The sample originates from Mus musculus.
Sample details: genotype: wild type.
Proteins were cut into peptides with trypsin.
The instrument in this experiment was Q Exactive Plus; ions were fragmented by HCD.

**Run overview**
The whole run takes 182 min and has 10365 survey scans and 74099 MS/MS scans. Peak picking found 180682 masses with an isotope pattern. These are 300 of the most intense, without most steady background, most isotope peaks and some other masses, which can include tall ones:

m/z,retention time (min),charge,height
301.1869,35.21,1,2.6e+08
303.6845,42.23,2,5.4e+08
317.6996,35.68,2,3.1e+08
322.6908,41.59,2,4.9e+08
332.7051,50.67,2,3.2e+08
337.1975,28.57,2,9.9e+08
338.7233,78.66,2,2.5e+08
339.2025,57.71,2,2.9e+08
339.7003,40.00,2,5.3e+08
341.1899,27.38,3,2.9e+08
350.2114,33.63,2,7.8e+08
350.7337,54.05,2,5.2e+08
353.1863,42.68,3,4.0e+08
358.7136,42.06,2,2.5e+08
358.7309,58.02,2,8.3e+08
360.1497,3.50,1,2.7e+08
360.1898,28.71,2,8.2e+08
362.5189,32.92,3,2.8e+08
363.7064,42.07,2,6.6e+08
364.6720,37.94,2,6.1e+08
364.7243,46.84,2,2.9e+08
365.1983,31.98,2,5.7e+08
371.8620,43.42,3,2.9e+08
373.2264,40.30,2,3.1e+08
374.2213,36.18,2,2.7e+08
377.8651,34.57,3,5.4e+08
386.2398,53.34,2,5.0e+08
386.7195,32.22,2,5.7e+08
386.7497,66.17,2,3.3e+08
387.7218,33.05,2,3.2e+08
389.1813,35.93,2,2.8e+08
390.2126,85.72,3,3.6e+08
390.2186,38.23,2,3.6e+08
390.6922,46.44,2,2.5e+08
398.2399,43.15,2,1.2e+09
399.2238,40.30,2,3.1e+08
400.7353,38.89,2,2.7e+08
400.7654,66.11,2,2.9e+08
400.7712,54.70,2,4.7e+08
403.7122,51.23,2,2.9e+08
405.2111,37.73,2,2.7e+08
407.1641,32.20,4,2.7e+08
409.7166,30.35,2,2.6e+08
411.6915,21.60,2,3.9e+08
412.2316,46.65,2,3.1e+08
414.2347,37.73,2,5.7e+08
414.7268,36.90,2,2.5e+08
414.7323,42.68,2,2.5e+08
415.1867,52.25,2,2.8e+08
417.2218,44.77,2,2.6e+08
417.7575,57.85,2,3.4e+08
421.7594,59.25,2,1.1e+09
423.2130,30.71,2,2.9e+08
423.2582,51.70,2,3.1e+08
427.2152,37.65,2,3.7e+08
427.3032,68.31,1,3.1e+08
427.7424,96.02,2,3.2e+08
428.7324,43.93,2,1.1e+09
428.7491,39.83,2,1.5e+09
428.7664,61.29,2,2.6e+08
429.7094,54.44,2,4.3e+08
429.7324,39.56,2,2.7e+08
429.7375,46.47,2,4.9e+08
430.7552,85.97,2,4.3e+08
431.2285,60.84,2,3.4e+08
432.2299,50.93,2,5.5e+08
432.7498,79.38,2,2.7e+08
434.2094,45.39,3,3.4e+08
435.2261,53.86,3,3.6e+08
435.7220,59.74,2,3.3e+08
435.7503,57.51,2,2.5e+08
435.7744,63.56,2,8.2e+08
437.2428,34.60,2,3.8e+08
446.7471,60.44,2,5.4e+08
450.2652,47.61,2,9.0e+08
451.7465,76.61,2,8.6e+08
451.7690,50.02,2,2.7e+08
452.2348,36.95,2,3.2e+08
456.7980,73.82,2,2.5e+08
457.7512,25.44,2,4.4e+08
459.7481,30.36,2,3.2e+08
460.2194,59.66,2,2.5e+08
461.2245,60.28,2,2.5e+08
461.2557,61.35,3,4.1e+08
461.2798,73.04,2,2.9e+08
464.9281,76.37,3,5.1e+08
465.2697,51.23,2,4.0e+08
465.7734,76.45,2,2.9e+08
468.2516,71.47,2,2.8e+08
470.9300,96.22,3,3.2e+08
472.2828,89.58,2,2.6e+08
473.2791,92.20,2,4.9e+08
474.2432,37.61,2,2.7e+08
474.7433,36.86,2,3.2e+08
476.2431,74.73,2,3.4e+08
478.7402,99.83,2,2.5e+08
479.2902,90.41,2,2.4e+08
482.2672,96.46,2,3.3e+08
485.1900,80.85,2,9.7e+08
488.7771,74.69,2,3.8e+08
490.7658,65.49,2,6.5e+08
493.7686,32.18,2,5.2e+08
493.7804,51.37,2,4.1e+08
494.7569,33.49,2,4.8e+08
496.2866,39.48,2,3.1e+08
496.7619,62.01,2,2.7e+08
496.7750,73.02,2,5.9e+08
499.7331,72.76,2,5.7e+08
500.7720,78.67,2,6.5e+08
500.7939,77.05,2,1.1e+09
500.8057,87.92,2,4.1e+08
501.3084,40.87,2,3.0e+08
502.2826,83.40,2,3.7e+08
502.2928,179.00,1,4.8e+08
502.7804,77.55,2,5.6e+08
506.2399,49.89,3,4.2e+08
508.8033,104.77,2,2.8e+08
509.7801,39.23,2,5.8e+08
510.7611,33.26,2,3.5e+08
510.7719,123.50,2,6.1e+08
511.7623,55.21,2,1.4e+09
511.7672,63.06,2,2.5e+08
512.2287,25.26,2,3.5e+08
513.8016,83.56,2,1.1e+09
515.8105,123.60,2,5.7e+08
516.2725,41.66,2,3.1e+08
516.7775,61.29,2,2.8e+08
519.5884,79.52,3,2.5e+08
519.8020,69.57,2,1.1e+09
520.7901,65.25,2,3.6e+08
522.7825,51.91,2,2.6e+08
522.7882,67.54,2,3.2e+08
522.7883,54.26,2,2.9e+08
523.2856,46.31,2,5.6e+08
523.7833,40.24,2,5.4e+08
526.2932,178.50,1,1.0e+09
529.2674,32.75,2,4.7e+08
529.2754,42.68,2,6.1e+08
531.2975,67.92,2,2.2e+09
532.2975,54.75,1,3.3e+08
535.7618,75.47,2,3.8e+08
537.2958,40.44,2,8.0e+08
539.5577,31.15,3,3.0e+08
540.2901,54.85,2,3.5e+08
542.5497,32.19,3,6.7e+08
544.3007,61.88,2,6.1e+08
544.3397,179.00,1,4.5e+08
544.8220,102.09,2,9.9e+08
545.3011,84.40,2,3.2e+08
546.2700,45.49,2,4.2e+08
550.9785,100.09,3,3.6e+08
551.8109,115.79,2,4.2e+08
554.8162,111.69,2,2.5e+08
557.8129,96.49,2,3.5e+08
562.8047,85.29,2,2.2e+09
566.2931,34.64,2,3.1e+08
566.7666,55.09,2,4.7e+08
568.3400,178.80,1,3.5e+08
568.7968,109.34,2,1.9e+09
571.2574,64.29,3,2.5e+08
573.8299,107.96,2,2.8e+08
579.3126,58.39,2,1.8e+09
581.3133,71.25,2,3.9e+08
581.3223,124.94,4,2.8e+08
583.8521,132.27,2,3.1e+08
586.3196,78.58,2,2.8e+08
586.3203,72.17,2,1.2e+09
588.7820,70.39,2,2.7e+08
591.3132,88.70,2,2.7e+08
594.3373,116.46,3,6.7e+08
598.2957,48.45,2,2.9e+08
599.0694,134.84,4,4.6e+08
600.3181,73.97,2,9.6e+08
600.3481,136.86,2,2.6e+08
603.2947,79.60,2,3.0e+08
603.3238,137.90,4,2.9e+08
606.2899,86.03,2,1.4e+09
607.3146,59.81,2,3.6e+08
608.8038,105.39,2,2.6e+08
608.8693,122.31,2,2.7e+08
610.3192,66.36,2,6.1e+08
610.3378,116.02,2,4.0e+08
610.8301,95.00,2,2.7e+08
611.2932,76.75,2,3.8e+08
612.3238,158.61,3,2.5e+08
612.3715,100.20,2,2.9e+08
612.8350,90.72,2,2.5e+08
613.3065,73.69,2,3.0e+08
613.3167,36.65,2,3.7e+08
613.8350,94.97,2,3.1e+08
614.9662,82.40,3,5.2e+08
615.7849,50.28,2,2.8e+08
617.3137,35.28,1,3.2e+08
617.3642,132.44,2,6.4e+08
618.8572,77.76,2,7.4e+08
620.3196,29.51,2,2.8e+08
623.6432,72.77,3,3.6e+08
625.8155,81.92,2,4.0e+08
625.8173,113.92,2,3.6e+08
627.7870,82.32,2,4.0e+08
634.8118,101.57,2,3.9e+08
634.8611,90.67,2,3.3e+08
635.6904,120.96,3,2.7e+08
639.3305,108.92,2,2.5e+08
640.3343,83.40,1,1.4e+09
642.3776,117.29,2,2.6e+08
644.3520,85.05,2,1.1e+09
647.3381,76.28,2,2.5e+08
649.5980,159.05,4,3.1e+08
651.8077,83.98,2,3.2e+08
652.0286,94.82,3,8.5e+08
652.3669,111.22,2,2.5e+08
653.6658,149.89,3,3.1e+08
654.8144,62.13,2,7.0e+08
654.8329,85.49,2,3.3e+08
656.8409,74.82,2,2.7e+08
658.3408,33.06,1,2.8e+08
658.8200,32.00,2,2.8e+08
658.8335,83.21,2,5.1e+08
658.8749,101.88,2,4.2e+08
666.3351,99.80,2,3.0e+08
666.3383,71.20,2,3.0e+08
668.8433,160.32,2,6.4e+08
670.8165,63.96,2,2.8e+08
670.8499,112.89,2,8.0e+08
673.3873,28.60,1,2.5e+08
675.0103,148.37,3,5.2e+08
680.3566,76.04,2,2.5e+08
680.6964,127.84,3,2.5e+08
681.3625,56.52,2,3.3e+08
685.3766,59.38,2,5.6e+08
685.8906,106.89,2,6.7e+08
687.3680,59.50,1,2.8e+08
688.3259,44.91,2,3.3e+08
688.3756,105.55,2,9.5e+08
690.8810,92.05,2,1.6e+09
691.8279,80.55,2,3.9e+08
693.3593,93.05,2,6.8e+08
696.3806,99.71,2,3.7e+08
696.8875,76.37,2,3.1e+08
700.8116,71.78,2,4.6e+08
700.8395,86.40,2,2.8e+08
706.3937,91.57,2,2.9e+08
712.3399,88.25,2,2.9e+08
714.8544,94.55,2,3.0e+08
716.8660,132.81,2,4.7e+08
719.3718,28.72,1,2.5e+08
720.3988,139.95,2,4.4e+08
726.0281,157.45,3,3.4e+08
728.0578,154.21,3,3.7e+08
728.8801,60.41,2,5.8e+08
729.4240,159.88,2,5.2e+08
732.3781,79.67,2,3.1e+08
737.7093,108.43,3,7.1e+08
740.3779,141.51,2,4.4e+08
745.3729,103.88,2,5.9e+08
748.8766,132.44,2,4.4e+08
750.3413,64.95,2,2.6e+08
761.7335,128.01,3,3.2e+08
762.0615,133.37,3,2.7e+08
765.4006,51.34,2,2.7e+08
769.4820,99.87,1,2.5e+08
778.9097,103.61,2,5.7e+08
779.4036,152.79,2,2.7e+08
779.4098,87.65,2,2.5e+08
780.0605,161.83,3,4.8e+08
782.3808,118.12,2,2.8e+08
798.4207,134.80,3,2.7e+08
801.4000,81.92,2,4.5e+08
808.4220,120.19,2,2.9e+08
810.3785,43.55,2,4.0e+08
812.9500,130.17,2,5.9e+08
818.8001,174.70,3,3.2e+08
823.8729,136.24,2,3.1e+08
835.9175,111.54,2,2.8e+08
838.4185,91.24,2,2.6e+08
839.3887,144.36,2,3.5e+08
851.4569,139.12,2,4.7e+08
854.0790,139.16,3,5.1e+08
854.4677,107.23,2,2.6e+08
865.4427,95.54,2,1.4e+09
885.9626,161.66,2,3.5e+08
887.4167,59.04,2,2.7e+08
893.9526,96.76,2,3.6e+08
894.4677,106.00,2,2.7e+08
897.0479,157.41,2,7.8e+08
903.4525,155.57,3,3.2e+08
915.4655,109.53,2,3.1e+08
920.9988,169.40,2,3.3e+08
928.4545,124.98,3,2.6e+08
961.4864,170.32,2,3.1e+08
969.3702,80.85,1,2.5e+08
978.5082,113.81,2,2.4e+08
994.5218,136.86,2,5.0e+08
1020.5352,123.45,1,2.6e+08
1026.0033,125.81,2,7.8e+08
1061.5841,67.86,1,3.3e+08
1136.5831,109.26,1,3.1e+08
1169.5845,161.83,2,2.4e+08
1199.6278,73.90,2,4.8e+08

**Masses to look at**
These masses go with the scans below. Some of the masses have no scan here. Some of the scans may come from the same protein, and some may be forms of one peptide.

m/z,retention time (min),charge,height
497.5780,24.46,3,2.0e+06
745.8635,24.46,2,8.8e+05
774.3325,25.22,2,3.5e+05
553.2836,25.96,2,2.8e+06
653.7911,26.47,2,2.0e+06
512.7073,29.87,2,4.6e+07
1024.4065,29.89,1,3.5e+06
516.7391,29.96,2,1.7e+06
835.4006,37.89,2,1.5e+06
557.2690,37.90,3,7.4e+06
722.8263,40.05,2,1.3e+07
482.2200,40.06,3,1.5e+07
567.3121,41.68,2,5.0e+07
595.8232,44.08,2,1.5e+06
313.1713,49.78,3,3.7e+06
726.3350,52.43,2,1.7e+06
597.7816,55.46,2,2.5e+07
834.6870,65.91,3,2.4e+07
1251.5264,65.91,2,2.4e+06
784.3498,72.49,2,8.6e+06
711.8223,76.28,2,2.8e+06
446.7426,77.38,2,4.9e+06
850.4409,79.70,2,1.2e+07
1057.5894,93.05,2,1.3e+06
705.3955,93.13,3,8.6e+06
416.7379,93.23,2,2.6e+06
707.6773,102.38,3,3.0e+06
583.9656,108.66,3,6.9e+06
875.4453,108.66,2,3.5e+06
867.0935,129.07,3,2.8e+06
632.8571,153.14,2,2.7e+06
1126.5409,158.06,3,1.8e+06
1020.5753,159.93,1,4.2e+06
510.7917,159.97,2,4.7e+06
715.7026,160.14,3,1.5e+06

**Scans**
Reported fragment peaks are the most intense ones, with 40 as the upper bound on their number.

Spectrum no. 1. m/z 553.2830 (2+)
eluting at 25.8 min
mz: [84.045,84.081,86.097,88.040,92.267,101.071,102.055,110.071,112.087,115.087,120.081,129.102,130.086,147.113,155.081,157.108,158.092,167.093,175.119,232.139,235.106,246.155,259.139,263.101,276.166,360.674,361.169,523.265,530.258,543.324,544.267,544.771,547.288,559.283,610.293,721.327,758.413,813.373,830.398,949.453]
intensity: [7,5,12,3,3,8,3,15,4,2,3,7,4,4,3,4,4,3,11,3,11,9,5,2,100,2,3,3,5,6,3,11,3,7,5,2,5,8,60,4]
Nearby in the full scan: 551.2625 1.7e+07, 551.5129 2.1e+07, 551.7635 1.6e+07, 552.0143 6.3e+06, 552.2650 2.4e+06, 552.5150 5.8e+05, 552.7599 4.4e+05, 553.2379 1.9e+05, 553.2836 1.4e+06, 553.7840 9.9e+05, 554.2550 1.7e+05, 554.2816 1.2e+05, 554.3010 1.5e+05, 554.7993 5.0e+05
Proposed peptide: RSSVEVGDTR
Certainty: good
Fragment ions: [(84.045, "imm E-H2O"), (88.040, "imm D"), (102.055, "imm E"), (112.087, "imm R-NH3"), (157.108, "y1-H2O"), (158.092, "y1-NH3"), (175.119, "y1"), (259.139, "y2-NH3"), (276.166, "y2"), (530.258, "y5-NH3"), (544.771, "p-NH3 2+"), (547.288, "y5"), (559.283, "b5"), (813.373, "b8-NH3"), (830.398, "b8"), (949.453, "y9")]

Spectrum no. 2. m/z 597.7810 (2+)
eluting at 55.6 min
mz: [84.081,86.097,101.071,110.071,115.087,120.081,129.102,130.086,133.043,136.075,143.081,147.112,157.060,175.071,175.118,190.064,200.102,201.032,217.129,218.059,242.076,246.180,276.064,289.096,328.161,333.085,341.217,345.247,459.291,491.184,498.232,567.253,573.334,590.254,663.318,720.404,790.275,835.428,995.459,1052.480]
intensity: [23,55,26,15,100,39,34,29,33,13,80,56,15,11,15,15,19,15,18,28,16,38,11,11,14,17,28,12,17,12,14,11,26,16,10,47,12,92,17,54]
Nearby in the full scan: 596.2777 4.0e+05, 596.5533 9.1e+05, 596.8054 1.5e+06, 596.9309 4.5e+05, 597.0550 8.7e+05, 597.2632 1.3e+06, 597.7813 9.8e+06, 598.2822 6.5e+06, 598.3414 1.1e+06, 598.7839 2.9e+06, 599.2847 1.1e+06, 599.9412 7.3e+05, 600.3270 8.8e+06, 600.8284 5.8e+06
Proposed peptide: AAGC[+57.0215]DFNNVVK
Certainty: firm
Fragment ions: [(84.081, "imm K-NH3"), (115.087, "a2"), (120.081, "imm F"), (129.102, "y1-H2O"), (130.086, "y1-NH3"), (133.043, "imm C(cam)"), (143.081, "b2"), (147.112, "y1"), (190.064, "internal GC[+57.0215]-CO"), (200.102, "b3"), (218.059, "internal GC[+57.0215]"), (246.180, "y2"), (276.064, "internal C[+57.0215]D"), (289.096, "internal AGC[+57.0215]"), (328.161, "internal NNV"), (333.085, "internal GC[+57.0215]D"), (345.247, "y3"), (459.291, "y4"), (491.184, "internal DFNN"), (498.232, "y8 2+"), (573.334, "y5"), (720.404, "y6"), (835.428, "y7"), (995.459, "y8"), (1052.480, "y9")]

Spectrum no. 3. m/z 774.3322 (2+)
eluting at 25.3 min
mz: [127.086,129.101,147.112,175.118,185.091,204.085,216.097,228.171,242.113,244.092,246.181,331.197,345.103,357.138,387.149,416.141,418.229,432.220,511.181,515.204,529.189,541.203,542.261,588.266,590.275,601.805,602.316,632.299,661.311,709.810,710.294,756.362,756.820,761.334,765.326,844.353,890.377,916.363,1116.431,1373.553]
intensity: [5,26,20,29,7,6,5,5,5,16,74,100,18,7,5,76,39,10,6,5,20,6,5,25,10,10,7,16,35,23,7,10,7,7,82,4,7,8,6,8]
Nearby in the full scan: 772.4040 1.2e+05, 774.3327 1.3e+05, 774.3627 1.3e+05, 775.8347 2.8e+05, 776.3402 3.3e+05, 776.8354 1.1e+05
Proposed peptide: ENEREEEAEQER
Certainty: firm
Fragment ions: [(175.118, "y1"), (216.097, "a2"), (244.092, "b2"), (387.149, "internal EQE"), (432.220, "y3"), (588.266, "y9 2+"), (632.299, "y5"), (709.810, "y11 2+"), (761.334, "y6"), (765.326, "p-H2O 2+"), (890.377, "y7"), (916.363, "b7"), (1116.431, "b9"), (1373.553, "b11")]

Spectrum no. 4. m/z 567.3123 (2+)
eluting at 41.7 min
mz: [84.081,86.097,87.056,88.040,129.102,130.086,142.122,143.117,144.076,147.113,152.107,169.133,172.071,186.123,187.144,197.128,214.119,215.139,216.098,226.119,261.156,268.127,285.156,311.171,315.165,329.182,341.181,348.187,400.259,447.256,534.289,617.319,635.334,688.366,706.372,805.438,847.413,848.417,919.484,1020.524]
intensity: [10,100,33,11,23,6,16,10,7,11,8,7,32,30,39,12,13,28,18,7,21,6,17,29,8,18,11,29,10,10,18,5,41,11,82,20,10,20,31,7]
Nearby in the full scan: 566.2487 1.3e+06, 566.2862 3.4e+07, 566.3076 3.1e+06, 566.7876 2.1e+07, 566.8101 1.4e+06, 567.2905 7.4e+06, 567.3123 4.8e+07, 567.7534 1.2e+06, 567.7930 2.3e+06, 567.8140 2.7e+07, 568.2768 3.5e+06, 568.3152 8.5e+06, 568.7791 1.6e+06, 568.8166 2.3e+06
Proposed peptide: LTNVATSVSNK
Certainty: firm
Fragment ions: [(84.081, "imm K-NH3"), (86.097, "imm L/I"), (87.056, "imm N"), (129.102, "y1-H2O"), (130.086, "y1-NH3"), (147.113, "y1"), (186.123, "internal NV-CO"), (187.144, "a2"), (197.128, "b2-H2O"), (214.119, "internal NV"), (215.139, "b2"), (216.098, "internal TN"), (261.156, "y2"), (285.156, "internal NVA"), (311.171, "b3-H2O"), (315.165, "internal TNV"), (329.182, "b3"), (348.187, "y3"), (447.256, "y4"), (534.289, "y5"), (617.319, "y6-H2O"), (635.334, "y6"), (688.366, "y7-H2O"), (706.372, "y7"), (805.438, "y8"), (919.484, "y9"), (1020.524, "y10")]

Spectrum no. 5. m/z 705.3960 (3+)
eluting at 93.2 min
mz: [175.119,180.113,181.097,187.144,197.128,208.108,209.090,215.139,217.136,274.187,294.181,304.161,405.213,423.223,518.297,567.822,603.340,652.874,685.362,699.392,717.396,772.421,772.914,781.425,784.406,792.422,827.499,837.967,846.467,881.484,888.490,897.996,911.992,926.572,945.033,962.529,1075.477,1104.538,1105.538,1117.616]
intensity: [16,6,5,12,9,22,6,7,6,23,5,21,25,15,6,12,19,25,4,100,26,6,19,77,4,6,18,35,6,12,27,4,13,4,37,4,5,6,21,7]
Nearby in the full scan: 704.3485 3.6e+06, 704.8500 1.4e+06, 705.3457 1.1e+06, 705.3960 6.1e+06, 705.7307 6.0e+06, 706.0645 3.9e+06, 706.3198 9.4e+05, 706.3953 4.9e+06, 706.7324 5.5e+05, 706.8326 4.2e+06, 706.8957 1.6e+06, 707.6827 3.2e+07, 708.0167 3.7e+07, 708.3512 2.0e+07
Proposed peptide: QPLTIQEVAPRPVGPQEVR
Certainty: firm
Fragment ions: [(175.119, "y1"), (187.144, "internal LT-CO"), (197.128, "internal PV"), (208.108, "b2-H2O"), (209.090, "b2-NH3"), (215.139, "internal LT"), (274.187, "y2"), (423.223, "b4-NH3"), (567.822, "y10 2+"), (603.340, "y11 2+"), (652.874, "y12 2+"), (685.362, "y6"), (699.392, "p-H2O 3+"), (717.396, "y13 2+"), (772.421, "y14-H2O 2+"), (772.914, "y14-NH3 2+"), (781.425, "y14 2+"), (792.422, "b7-H2O"), (837.967, "y15 2+"), (881.484, "y8"), (888.490, "y16 2+"), (911.992, "b17-H2O 2+"), (945.033, "y17 2+"), (962.529, "b9-H2O"), (1117.616, "y10-NH3")]

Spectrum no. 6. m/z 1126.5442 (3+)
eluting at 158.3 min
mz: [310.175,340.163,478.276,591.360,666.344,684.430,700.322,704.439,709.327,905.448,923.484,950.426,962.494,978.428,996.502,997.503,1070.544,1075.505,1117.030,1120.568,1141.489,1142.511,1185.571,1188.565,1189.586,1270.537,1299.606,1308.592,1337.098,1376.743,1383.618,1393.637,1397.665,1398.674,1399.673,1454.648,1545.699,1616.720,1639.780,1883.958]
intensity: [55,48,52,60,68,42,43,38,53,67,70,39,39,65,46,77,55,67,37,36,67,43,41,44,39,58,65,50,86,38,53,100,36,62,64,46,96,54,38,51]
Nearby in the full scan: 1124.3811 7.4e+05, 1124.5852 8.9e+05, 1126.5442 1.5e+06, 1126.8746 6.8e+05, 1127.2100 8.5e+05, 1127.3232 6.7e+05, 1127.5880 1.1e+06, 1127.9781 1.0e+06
Proposed peptide: AAGC[+57.0215]DFNNVVK[+58.0055]TTVLLADMNDFGTVNEIYK
Certainty: speculative
Fragment ions: [(310.175, "y2"), (666.344, "y5"), (923.484, "y8"), (1070.544, "y9"), (1185.571, "y10"), (1299.606, "y11"), (1545.699, "y13"), (1616.720, "y14")]

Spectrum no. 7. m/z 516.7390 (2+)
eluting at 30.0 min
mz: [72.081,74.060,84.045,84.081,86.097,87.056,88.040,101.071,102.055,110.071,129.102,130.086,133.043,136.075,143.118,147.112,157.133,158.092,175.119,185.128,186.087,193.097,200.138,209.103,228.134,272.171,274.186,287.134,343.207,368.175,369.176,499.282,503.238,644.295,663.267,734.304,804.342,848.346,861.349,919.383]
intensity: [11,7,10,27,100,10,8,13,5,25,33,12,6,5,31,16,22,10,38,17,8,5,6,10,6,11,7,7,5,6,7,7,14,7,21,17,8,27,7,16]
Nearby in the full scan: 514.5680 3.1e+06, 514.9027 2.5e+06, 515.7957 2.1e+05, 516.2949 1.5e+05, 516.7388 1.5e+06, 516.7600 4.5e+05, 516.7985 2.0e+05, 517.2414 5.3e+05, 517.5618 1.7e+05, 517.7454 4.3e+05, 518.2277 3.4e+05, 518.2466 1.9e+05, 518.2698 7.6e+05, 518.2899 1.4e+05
Proposed peptide: IANAC[+57.0215]C[+57.0215]APR
Certainty: firm
Fragment ions: [(86.097, "imm L/I"), (87.056, "imm N"), (133.043, "imm C(cam)"), (157.133, "a2"), (158.092, "y1-NH3"), (175.119, "y1"), (185.128, "b2"), (186.087, "internal AN"), (272.171, "y2"), (343.207, "y3"), (503.238, "y4"), (663.267, "y5"), (734.304, "y6"), (848.346, "y7"), (919.383, "y8")]

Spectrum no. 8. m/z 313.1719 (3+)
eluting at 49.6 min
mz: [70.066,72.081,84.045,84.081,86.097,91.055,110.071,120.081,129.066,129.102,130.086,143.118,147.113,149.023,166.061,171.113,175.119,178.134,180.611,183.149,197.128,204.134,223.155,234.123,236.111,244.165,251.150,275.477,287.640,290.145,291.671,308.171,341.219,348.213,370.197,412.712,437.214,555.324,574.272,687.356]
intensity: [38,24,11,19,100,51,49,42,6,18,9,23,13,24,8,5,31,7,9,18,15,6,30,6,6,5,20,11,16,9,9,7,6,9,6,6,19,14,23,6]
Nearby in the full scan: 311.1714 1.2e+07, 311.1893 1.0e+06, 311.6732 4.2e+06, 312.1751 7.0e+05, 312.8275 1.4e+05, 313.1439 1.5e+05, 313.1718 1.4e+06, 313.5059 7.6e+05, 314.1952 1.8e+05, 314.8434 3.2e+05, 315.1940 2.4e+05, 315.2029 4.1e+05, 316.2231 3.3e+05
Proposed peptide: LHIHFDR
Certainty: firm
Fragment ions: [(86.097, "imm L/I"), (110.071, "imm H"), (120.081, "imm F"), (175.119, "y1"), (223.155, "a2"), (251.150, "b2"), (275.477, "y6 3+"), (287.640, "y4 2+"), (290.145, "y2"), (412.712, "y6 2+"), (437.214, "y3"), (574.272, "y4"), (687.356, "y5")]

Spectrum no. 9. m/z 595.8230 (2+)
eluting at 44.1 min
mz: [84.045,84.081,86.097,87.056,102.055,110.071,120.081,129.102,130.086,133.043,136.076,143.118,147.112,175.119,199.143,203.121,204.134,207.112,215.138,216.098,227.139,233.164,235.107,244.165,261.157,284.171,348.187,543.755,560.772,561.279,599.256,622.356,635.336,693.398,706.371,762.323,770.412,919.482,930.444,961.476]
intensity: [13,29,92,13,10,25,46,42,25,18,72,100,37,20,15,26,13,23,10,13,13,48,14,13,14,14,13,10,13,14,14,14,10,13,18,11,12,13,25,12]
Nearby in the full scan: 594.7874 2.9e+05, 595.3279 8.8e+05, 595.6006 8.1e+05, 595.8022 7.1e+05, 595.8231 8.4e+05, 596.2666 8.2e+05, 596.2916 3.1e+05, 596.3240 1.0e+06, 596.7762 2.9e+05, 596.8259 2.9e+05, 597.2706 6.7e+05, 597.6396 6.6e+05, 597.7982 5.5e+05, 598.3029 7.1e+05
Compared with scan 4, this peptide measures about 57.02 Da heavier. The peaks in common include that scan's y1, y2, y3, y6, y7 and y9.
Proposed peptide: [+57.0215]-LTNVATSVSNK
Certainty: fair
Fragment ions: [(84.081, "imm K-NH3"), (86.097, "imm L/I"), (87.056, "imm N"), (129.102, "y1-H2O"), (130.086, "y1-NH3"), (143.118, "a1"), (147.112, "y1"), (244.165, "a2"), (261.157, "y2"), (348.187, "y3"), (635.336, "y6"), (706.371, "y7"), (919.482, "y9")]

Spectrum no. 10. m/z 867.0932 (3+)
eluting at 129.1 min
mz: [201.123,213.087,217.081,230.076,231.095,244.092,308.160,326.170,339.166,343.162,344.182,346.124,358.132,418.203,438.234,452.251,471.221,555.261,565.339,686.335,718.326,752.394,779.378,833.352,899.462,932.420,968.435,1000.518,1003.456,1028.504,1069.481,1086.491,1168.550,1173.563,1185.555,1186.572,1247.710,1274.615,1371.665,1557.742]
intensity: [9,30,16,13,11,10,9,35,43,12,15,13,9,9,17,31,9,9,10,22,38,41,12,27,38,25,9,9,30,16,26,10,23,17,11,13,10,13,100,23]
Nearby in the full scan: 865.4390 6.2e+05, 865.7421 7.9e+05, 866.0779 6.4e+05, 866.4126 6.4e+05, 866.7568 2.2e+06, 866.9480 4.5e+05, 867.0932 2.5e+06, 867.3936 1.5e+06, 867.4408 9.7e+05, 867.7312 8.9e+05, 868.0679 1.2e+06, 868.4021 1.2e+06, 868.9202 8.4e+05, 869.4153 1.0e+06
Proposed peptide: no confident match

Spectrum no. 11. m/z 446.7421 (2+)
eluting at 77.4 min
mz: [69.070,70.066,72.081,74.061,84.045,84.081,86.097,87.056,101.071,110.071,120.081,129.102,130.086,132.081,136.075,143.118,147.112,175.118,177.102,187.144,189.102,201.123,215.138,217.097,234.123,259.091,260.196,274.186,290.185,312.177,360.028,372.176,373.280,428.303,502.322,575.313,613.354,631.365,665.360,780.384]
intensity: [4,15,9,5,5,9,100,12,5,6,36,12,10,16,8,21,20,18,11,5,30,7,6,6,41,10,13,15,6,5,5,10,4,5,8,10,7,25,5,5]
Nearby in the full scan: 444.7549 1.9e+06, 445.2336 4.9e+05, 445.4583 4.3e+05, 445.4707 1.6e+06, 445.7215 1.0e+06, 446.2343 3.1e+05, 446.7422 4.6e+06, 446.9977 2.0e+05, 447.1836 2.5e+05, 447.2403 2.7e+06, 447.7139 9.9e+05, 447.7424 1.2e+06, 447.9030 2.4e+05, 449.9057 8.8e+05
Proposed peptide: KM[+15.9949]DELLK
Certainty: tentative
Competing matches: KM[+15.9949]DEILK [tentative]
Fragment ions (best match): [(84.045, "imm E-H2O"), (84.081, "imm K-NH3"), (86.097, "imm L/I"), (129.102, "y1-H2O"), (130.086, "y1-NH3"), (147.112, "y1"), (260.196, "y2"), (373.280, "y3"), (502.322, "y4")]

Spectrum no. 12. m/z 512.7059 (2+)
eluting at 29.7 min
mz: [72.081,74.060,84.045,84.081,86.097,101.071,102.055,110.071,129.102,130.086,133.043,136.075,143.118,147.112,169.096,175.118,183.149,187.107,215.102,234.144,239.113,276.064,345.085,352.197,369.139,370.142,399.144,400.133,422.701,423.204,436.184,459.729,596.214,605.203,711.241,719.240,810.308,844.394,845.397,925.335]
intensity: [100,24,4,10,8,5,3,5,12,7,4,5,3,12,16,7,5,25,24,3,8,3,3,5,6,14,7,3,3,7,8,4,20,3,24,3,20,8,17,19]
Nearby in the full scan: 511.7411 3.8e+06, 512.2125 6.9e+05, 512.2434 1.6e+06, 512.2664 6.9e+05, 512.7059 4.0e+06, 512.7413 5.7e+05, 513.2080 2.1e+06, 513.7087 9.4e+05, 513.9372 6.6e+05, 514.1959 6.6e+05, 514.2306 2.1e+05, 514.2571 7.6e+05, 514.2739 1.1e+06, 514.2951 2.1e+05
Proposed peptide: VDVDC[+57.0215]C[+57.0215]EK
Certainty: firm
Fragment ions: [(72.081, "imm V"), (84.045, "imm E-H2O"), (84.081, "imm K-NH3"), (102.055, "imm E"), (129.102, "y1-H2O"), (130.086, "y1-NH3"), (133.043, "imm C(cam)"), (147.112, "y1"), (187.107, "a2"), (215.102, "b2"), (276.064, "internal DC[+57.0215]"), (436.184, "y3"), (596.214, "y4"), (711.241, "y5"), (810.308, "y6"), (925.335, "y7")]

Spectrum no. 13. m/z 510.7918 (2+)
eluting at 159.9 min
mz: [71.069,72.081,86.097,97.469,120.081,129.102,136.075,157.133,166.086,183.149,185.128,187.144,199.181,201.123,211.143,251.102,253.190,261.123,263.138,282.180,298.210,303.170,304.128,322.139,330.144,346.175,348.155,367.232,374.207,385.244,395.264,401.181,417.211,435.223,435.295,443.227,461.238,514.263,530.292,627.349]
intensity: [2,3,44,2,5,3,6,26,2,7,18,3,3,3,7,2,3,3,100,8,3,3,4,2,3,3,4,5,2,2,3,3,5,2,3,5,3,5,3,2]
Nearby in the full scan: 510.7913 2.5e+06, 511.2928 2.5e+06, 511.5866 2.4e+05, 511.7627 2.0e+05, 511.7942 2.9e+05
Proposed peptide: ALLSYPLPF
Certainty: firm
Fragment ions: [(86.097, "imm L/I"), (120.081, "imm F"), (136.075, "imm Y"), (157.133, "a2"), (166.086, "y1"), (183.149, "internal PL-CO"), (185.128, "b2"), (201.123, "internal LS"), (211.143, "internal PL"), (251.102, "internal SY"), (261.123, "internal YP"), (263.138, "y2"), (298.210, "b3"), (330.144, "internal SYP-H2O"), (348.155, "internal SYP"), (367.232, "b4-H2O"), (374.207, "internal YPL"), (385.244, "b4"), (461.238, "internal LSYP"), (530.292, "b5-H2O"), (627.349, "b6-H2O")]

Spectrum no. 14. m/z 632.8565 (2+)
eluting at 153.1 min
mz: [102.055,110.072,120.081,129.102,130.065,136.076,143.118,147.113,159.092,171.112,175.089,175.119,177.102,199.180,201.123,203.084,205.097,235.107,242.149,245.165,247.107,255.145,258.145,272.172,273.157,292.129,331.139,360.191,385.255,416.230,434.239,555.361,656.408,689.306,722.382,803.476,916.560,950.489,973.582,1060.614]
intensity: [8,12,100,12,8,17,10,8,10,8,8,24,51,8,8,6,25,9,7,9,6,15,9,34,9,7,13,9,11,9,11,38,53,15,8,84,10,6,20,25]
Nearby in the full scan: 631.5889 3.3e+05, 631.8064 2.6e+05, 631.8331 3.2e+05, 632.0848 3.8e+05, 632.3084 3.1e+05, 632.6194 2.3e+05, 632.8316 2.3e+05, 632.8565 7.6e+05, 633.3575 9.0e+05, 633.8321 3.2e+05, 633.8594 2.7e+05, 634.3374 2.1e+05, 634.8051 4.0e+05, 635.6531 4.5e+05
Proposed peptide: GFSGLFTGLIPR
Certainty: firm
Fragment ions: [(120.081, "imm F"), (143.118, "internal GL-CO"), (171.112, "internal GL"), (175.119, "y1"), (177.102, "a2"), (205.097, "b2"), (235.107, "internal FS"), (255.145, "y2-NH3"), (258.145, "internal SGL"), (272.172, "y2"), (292.129, "b3"), (331.139, "b4-H2O"), (385.255, "y3"), (555.361, "y5"), (656.408, "y6"), (803.476, "y7"), (916.560, "y8"), (973.582, "y9"), (1060.614, "y10")]

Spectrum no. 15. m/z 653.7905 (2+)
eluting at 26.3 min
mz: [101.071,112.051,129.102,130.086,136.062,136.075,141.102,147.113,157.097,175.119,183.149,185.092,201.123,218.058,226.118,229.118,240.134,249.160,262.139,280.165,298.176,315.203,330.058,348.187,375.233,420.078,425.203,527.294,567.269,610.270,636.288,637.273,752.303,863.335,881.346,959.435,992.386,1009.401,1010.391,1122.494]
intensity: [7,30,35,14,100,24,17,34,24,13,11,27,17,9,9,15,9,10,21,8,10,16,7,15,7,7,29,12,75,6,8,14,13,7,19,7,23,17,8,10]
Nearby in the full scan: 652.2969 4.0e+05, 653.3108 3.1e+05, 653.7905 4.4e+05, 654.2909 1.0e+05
Proposed peptide: SPIQEN[+0.9840]SSDSNK
Certainty: firm
Fragment ions: [(101.071, "imm Q"), (129.102, "y1-H2O"), (130.086, "y1-NH3"), (147.113, "y1"), (157.097, "a2"), (185.092, "b2"), (280.165, "b3-H2O"), (298.176, "b3"), (348.187, "y3"), (610.270, "y11 2+"), (637.273, "y6"), (752.303, "y7"), (863.335, "y8-H2O"), (881.346, "y8"), (992.386, "y9-NH3"), (1009.401, "y9"), (1122.494, "y10")]

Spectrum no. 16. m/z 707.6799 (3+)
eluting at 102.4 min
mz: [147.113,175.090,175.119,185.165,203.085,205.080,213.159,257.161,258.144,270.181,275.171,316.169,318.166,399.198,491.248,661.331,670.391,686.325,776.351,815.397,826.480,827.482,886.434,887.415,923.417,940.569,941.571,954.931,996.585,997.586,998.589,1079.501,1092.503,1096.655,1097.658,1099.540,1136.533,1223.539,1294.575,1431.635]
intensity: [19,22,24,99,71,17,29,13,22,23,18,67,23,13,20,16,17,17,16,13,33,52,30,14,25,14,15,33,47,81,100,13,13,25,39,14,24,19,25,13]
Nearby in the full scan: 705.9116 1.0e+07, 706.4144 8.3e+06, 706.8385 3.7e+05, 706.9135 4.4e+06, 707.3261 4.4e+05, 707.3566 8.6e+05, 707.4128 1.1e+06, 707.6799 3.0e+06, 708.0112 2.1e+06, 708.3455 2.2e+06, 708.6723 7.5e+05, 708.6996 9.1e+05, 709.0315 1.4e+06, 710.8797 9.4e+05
Proposed peptide: VIGVSSFHAMAEQC[+57.0215]ITDQK
Certainty: good
Fragment ions: [(147.113, "y1"), (185.165, "a2"), (213.159, "b2"), (257.161, "y2-H2O"), (258.144, "y2-NH3"), (270.181, "b3"), (275.171, "y2"), (491.248, "y4"), (954.931, "y17 2+"), (1092.503, "y9"), (1223.539, "y10"), (1294.575, "y11"), (1431.635, "y12")]

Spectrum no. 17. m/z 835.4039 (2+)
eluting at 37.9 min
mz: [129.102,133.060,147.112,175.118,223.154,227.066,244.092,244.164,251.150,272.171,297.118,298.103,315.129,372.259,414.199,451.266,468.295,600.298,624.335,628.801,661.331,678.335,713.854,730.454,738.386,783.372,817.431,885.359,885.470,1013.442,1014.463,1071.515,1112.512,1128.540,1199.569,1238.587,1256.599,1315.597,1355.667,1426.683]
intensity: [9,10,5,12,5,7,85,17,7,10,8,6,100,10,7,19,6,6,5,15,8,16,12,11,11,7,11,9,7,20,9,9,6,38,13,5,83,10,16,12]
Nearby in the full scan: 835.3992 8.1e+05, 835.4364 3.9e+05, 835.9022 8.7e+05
Proposed peptide: DQAVGAGGEFGGHDKPK
Certainty: firm
Fragment ions: [(129.102, "y1-H2O"), (147.112, "y1"), (227.066, "b2-NH3"), (244.092, "b2"), (244.164, "y2"), (297.118, "b3-H2O"), (298.103, "b3-NH3"), (315.129, "b3"), (372.259, "y3"), (414.199, "b4"), (600.298, "y12 2+"), (628.801, "y13 2+"), (678.335, "y14 2+"), (713.854, "y15 2+"), (738.386, "y7"), (1071.515, "y10"), (1128.540, "y11"), (1199.569, "y12"), (1238.587, "y13-H2O"), (1256.599, "y13"), (1355.667, "y14")]

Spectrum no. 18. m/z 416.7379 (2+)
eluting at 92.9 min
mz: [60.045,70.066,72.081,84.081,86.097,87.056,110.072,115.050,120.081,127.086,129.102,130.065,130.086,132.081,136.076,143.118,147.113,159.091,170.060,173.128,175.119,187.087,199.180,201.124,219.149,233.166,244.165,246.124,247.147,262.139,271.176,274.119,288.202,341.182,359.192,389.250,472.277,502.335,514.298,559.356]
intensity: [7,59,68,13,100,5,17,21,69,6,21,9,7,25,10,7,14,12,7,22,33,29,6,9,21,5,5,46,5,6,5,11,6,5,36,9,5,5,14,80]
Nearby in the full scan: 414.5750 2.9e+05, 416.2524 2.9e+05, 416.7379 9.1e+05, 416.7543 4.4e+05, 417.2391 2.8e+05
Proposed peptide: SWGLTLR
Certainty: firm
Fragment ions: [(60.045, "a1"), (86.097, "imm L/I"), (159.091, "imm W"), (175.119, "y1"), (246.124, "a2"), (271.176, "y2-NH3"), (274.119, "b2"), (288.202, "y2"), (389.250, "y3"), (502.335, "y4"), (559.356, "y5")]

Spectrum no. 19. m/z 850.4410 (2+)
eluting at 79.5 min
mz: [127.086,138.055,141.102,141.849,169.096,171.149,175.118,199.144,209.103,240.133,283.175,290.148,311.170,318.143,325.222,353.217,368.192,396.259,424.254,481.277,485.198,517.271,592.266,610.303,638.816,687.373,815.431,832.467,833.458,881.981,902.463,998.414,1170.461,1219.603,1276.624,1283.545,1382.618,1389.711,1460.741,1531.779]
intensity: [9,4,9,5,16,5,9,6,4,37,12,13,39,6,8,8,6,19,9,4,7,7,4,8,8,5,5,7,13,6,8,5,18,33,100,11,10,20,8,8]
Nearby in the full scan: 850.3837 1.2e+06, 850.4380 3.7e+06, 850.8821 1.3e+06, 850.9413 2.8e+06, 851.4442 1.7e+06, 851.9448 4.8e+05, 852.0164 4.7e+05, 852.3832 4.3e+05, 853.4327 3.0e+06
Proposed peptide: no reliable match

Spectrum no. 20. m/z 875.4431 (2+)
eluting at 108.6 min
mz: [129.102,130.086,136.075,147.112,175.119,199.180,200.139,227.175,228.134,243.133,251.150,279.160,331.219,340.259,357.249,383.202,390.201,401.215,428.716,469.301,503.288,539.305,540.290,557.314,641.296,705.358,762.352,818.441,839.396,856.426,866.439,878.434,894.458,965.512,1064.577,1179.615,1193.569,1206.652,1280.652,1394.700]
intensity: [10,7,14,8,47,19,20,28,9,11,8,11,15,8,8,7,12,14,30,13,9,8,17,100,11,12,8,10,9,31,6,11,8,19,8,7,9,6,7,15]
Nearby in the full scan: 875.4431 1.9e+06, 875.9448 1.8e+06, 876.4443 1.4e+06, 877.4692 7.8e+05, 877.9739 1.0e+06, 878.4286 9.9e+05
Proposed peptide: LLIEFYDSPDPERR
Certainty: firm
Fragment ions: [(136.075, "imm Y"), (175.119, "y1"), (199.180, "a2"), (227.175, "b2"), (243.133, "internal IE"), (331.219, "y2"), (340.259, "b3"), (383.202, "internal PER"), (390.201, "internal IEF"), (428.716, "y7 2+"), (469.301, "b4"), (503.288, "internal LIEF"), (539.305, "y4-H2O"), (540.290, "y4-NH3"), (557.314, "y4"), (641.296, "y10 2+"), (762.352, "y12 2+"), (839.396, "y7-NH3"), (856.426, "y7"), (866.439, "p-H2O 2+"), (894.458, "b7"), (1193.569, "b10")]

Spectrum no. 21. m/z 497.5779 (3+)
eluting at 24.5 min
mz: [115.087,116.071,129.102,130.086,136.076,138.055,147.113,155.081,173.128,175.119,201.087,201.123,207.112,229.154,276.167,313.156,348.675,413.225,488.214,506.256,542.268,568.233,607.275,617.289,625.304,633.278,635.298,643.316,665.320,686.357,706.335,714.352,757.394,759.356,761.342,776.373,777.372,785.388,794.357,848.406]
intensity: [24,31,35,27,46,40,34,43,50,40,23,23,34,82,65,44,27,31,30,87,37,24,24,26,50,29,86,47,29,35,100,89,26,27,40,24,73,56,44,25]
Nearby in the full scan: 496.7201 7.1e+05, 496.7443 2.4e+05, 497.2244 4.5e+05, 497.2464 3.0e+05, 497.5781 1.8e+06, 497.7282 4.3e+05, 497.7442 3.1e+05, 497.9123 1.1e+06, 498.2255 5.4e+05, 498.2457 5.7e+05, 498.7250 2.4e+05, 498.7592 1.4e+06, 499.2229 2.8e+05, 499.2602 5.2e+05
Proposed peptide: RQQETAAAETETR
Certainty: firm
Fragment ions: [(175.119, "y1"), (201.087, "internal AE"), (276.167, "y2"), (313.156, "b5-H2O 2+"), (348.675, "b6-H2O 2+"), (413.225, "b3"), (506.256, "y4"), (542.268, "b4"), (617.289, "y5-H2O"), (625.304, "b5-H2O"), (635.298, "y5"), (643.316, "b5"), (686.357, "a6"), (706.335, "y6"), (714.352, "b6"), (757.394, "a7"), (759.356, "y7-H2O"), (777.372, "y7"), (785.388, "b7"), (848.406, "y8")]

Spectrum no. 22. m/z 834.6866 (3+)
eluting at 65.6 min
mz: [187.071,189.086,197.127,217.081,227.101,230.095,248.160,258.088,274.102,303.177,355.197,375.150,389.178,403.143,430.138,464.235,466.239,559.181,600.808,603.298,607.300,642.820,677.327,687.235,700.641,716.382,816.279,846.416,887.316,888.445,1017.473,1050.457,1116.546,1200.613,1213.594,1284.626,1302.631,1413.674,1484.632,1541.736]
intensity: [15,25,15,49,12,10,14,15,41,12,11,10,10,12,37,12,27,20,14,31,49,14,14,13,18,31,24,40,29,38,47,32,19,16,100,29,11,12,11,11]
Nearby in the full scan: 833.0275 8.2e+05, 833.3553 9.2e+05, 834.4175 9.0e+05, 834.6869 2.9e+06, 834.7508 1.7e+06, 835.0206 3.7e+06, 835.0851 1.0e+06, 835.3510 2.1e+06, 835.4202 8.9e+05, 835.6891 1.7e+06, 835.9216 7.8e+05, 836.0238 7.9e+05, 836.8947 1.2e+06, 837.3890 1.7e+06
Proposed peptide: SEGEPC[+57.0215]GDEGAEAPVEGDIHYQR
Certainty: firm
Fragment ions: [(187.071, "internal EG"), (189.086, "a2"), (197.127, "internal PV"), (217.081, "b2"), (227.101, "internal EP"), (230.095, "internal PC[+57.0215]-CO"), (258.088, "internal PC[+57.0215]"), (274.102, "b3"), (303.177, "y2"), (375.150, "a4"), (403.143, "b4"), (430.138, "internal PC[+57.0215]GD"), (466.239, "y3"), (559.181, "internal PC[+57.0215]GDE"), (603.298, "y4"), (607.300, "y10 2+"), (642.820, "y11 2+"), (716.382, "y5"), (1017.473, "y8"), (1050.457, "y19 2+"), (1116.546, "y9"), (1213.594, "y10"), (1284.626, "y11"), (1413.674, "y12"), (1541.736, "y14")]

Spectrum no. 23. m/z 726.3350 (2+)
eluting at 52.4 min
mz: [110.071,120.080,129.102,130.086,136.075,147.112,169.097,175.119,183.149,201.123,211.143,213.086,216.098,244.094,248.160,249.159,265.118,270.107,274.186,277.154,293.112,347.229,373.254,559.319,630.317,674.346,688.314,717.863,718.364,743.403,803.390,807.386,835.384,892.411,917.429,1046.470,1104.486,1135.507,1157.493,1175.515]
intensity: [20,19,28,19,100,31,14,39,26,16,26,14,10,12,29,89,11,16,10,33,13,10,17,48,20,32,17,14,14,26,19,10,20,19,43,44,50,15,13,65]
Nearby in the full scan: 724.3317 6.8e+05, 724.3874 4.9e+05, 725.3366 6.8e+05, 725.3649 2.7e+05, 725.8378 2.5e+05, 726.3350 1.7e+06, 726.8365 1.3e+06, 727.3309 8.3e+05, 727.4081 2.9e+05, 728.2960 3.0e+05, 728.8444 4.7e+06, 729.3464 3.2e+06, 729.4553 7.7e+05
Proposed peptide: LYEENEDGEVVR
Certainty: firm
Fragment ions: [(136.075, "imm Y"), (175.119, "y1"), (216.098, "internal EN-CO"), (244.094, "internal EN"), (249.159, "a2"), (265.118, "internal YE-CO"), (274.186, "y2"), (277.154, "b2"), (293.112, "internal YE"), (373.254, "y3"), (559.319, "y5"), (674.346, "y6"), (803.390, "y7"), (917.429, "y8"), (1046.470, "y9"), (1157.493, "y10-H2O"), (1175.515, "y10")]

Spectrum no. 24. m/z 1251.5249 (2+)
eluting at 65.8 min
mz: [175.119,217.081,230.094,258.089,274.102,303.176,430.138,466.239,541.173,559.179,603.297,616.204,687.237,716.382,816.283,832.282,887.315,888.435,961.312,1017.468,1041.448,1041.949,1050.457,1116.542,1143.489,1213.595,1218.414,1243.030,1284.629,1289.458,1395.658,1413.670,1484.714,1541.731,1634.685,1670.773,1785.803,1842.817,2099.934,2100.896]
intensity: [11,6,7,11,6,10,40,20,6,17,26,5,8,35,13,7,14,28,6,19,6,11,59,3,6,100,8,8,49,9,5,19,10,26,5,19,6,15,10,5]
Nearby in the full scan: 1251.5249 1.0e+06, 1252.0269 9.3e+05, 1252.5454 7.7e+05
Same neutral mass as scan 22, in a different charge state and at about the same time. Recurring here: scan 22's y5, y8, y9, y10, y11, y12, y14 and y19 2+.
Proposed peptide: SEGEPC[+57.0215]GDEGAEAPVEGDIHYQR
Certainty: firm
Fragment ions: [(175.119, "y1"), (217.081, "b2"), (230.094, "internal PC[+57.0215]-CO"), (258.089, "internal PC[+57.0215]"), (274.102, "b3"), (303.176, "y2"), (430.138, "internal PC[+57.0215]GD"), (466.239, "y3"), (559.179, "internal PC[+57.0215]GDE"), (603.297, "y4"), (616.204, "internal PC[+57.0215]GDEG"), (716.382, "y5"), (832.282, "b8"), (888.435, "y7"), (961.312, "b9"), (1017.468, "y8"), (1041.448, "y19-H2O 2+"), (1041.949, "y19-NH3 2+"), (1050.457, "y19 2+"), (1116.542, "y9"), (1143.489, "y21 2+"), (1213.595, "y10"), (1218.414, "b12"), (1284.629, "y11"), (1289.458, "b13"), (1395.658, "y12-H2O"), (1413.670, "y12"), (1484.714, "y13"), (1541.731, "y14"), (1670.773, "y15"), (1785.803, "y16"), (1842.817, "y17")]

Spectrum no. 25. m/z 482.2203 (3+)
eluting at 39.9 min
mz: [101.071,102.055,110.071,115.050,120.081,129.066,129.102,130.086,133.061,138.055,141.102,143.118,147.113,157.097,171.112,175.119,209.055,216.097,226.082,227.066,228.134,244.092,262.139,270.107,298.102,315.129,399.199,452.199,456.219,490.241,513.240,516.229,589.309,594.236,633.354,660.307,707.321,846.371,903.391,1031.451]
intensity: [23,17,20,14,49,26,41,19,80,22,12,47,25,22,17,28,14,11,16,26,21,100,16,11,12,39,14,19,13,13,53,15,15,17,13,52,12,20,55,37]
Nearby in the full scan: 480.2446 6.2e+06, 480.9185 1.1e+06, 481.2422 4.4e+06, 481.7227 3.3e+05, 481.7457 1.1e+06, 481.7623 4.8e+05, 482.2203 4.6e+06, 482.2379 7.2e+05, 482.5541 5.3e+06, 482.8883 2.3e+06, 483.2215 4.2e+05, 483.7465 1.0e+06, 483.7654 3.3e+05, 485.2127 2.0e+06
Compared with scan 17, the neutral mass is about 225.15 Da lighter. Shared peaks include scan 17's b2, b3 and y1. Moved by the same mass, divided by the ion's charge: scan 17's y7 to 513.240 (y5 here), y10 to 846.371 (y8 here), y11 to 903.391 (y9 here), y13 to 1031.451 (y11 here), y13 2+ to 516.229 (y11 2+ here).
Proposed peptide: DQAVGAGGEFGGHDK
Certainty: firm
Fragment ions: [(101.071, "imm Q"), (102.055, "imm E"), (110.071, "imm H"), (115.050, "internal GG"), (120.081, "imm F"), (129.066, "internal GA"), (129.102, "y1-H2O"), (130.086, "y1-NH3"), (143.118, "internal AV-CO"), (147.113, "y1"), (157.097, "internal VG"), (171.112, "internal AV"), (216.097, "a2"), (226.082, "b2-H2O"), (227.066, "b2-NH3"), (228.134, "internal AVG"), (244.092, "b2"), (262.139, "y2"), (298.102, "b3-NH3"), (315.129, "b3"), (399.199, "y3"), (452.199, "y9 2+"), (456.219, "y4"), (513.240, "y5"), (516.229, "y11 2+"), (660.307, "y6"), (846.371, "y8"), (903.391, "y9"), (1031.451, "y11")]

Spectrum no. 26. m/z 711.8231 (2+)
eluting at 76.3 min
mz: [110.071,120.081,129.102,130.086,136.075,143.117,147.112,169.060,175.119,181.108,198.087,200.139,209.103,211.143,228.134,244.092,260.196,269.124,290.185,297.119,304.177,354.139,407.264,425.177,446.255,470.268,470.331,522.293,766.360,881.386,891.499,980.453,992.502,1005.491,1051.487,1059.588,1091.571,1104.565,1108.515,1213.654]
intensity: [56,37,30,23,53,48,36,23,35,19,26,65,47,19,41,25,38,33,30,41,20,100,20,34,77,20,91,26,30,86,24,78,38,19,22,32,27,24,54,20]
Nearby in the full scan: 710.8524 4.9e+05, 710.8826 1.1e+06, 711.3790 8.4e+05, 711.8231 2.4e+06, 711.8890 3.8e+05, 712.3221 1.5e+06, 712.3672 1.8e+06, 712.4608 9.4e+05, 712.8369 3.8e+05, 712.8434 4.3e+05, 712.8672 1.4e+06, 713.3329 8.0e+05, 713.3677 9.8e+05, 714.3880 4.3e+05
Proposed peptide: EGGAGAVDEDDFIK
Certainty: firm
Fragment ions: [(120.081, "imm F"), (129.102, "y1-H2O"), (130.086, "y1-NH3"), (147.112, "y1"), (169.060, "b2-H2O"), (228.134, "internal GAV"), (244.092, "b3"), (260.196, "y2"), (297.119, "b4-H2O"), (354.139, "b5-H2O"), (407.264, "y3"), (425.177, "b6-H2O"), (522.293, "y4"), (766.360, "y6"), (881.386, "y7"), (980.453, "y8"), (1051.487, "y9"), (1108.515, "y10")]

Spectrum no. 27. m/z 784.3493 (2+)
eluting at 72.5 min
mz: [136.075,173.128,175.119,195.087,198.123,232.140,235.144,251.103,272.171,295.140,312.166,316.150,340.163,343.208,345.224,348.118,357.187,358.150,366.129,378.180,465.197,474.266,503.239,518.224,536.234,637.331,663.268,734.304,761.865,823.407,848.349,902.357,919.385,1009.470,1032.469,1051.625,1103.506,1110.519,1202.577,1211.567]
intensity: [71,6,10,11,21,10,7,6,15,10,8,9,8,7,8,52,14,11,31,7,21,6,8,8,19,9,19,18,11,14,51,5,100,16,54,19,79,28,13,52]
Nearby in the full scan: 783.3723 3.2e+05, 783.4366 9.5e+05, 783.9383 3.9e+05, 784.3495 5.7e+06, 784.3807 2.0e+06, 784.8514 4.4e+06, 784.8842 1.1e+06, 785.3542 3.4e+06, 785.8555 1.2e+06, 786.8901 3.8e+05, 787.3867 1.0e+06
Against scan 7, the neutral mass is about 535.22 Da heavier. The peaks in common include that scan's y1, y2, y3, y4, y5, y6, y7 and y8.
Proposed peptide: DSYVAIANAC[+57.0215]C[+57.0215]APR
Certainty: good
Fragment ions: [(136.075, "imm Y"), (175.119, "y1"), (251.103, "internal SY"), (272.171, "y2"), (343.208, "y3"), (348.118, "b3-H2O"), (366.129, "b3"), (465.197, "b4"), (503.239, "y4"), (518.224, "b5-H2O"), (536.234, "b5"), (663.268, "y5"), (734.304, "y6"), (848.349, "y7"), (902.357, "y8-NH3"), (919.385, "y8"), (1032.469, "y9"), (1103.506, "y10"), (1202.577, "y11")]

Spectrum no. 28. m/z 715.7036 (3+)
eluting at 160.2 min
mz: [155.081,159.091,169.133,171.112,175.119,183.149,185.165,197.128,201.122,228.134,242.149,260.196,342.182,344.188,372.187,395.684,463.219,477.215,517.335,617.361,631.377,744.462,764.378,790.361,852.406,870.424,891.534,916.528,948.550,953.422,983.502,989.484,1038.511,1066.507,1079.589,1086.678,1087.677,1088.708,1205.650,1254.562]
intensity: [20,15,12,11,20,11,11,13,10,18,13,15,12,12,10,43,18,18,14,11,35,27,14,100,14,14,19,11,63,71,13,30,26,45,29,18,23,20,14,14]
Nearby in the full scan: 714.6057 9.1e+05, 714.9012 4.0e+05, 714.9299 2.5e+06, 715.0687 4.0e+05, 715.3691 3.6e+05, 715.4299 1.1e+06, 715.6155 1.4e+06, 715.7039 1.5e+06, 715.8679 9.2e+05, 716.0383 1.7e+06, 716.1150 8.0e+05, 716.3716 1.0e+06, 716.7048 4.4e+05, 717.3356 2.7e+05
Proposed peptide: RHFFSDYLMGFINSGILK
Certainty: firm
Fragment ions: [(171.112, "internal GI"), (228.134, "internal IN"), (260.196, "y2"), (372.187, "internal INSG"), (395.684, "b6 2+"), (477.215, "b7 2+"), (517.335, "y5"), (631.377, "y6"), (744.462, "y7"), (790.361, "b6"), (891.534, "y8"), (948.550, "y9"), (953.422, "b7"), (1038.511, "a8"), (1066.507, "b8"), (1079.589, "y10"), (1254.562, "b10")]

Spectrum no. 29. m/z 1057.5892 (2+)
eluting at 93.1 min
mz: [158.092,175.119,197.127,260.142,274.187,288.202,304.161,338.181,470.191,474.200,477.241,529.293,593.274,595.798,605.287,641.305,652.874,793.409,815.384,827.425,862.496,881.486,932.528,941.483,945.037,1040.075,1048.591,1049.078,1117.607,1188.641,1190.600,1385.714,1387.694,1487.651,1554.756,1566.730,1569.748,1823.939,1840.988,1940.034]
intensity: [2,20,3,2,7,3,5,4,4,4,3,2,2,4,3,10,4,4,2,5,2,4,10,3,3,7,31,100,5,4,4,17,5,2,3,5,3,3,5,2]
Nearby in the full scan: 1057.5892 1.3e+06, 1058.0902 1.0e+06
Same neutral mass as scan 5, at another charge and at about the same time. The peaks in common include scan 5's y1, y2, y8, y12 2+ and y17 2+.
Proposed peptide: QPLTIQEVAPRPVGPQEVR
Certainty: good
Fragment ions: [(158.092, "y1-NH3"), (175.119, "y1"), (197.127, "internal PV"), (274.187, "y2"), (652.874, "y12 2+"), (793.409, "b7-NH3"), (881.486, "y8"), (945.037, "y17 2+"), (1048.591, "p-H2O 2+"), (1049.078, "p-NH3 2+"), (1117.607, "y10-NH3"), (1188.641, "y11-NH3"), (1840.988, "b17")]

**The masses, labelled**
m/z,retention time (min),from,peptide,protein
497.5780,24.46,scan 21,RQQETAAAETETR,Vgf
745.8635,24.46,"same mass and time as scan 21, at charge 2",RQQETAAAETETR,Vgf
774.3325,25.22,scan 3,ENEREEEAEQER,Vgf
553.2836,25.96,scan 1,RSSVEVGDTR,Gabrg2
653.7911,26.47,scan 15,SPIQEN[+0.9840]SSDSNK,Cldnd1
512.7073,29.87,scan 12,VDVDC[+57.0215]C[+57.0215]EK,Ly6h
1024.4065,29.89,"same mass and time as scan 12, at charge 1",VDVDC[+57.0215]C[+57.0215]EK,Ly6h
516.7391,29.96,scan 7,IANAC[+57.0215]C[+57.0215]APR,Slc32a1
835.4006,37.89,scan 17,DQAVGAGGEFGGHDKPK,Slc32a1
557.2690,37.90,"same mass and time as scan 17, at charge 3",DQAVGAGGEFGGHDKPK,Slc32a1
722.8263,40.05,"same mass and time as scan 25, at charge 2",DQAVGAGGEFGGHDK,Slc32a1
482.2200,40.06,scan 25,DQAVGAGGEFGGHDK,Slc32a1
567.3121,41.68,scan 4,LTNVATSVSNK,Slc32a1
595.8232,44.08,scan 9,[+57.0215]-LTNVATSVSNK (uncertain),"Slc32a1, if the peptide is right"
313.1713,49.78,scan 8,LHIHFDR,Agpat5
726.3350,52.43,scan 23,LYEENEDGEVVR,Slc32a1
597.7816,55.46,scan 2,AAGC[+57.0215]DFNNVVK,Rida
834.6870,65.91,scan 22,SEGEPC[+57.0215]GDEGAEAPVEGDIHYQR,Slc32a1
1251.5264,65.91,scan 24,SEGEPC[+57.0215]GDEGAEAPVEGDIHYQR,Slc32a1
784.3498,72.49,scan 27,DSYVAIANAC[+57.0215]C[+57.0215]APR,Slc32a1
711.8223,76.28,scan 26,EGGAGAVDEDDFIK,Clasp2
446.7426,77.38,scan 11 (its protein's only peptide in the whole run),KM[+15.9949]DELLK (I or L uncertain),Oit3 (rests on one peptide)
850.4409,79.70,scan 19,not assigned,-
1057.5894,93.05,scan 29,QPLTIQEVAPRPVGPQEVR,Cryzl2
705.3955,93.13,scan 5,QPLTIQEVAPRPVGPQEVR,Cryzl2
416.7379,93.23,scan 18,SWGLTLR,Slc32a1
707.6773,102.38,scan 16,VIGVSSFHAMAEQC[+57.0215]ITDQK,Cryzl2
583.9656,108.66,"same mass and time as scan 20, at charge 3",LLIEFYDSPDPERR,Agpat5
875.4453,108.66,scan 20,LLIEFYDSPDPERR,Agpat5
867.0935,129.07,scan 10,not assigned,-
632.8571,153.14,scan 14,GFSGLFTGLIPR,Slc25a40
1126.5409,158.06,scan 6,AAGC[+57.0215]DFNNVVK[+58.0055]TTVLLADMNDFGTVNEIYK (only a guess),"Rida, if the peptide is right"
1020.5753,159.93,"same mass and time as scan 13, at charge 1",ALLSYPLPF,Slc32a1
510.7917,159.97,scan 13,ALLSYPLPF,Slc32a1
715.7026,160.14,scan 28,RHFFSDYLMGFINSGILK,Ly6h

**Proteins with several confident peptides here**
- Scans 3 and 21: 2 peptides of Neurosecretory protein VGF (Vgf, Q0VGU4). These scans cover residues 179-191 and 362-373 of its 617 residues.
- Scans 4, 7, 13, 17, 18, 22, 23, 24, 25 and 27: 9 peptides of Vesicular inhibitory amino acid transporter (Slc32a1, O35633). These scans cover residues 9-19, 65-87, 99-115, 170-181, 184-197, 390-398 and 430-436 of its 525 residues. Scan 9 may belong here too.
- Scans 5, 16 and 29: 2 peptides of Quinone oxidoreductase-like protein 2 (Cryzl2, Q3UNZ8). These scans cover residues 37-55 and 109-127 of its 350 residues.
- Scans 8 and 20: 2 peptides of 1-acyl-sn-glycerol-3-phosphate acyltransferase epsilon (Agpat5, Q9D1E8). These scans cover residues 259-265 and 292-305 of its 365 residues.
- Scans 12 and 28: 2 peptides of Lymphocyte antigen 6H (Ly6h, Q9WUC3). These scans cover residues 81-106 of its 139 residues.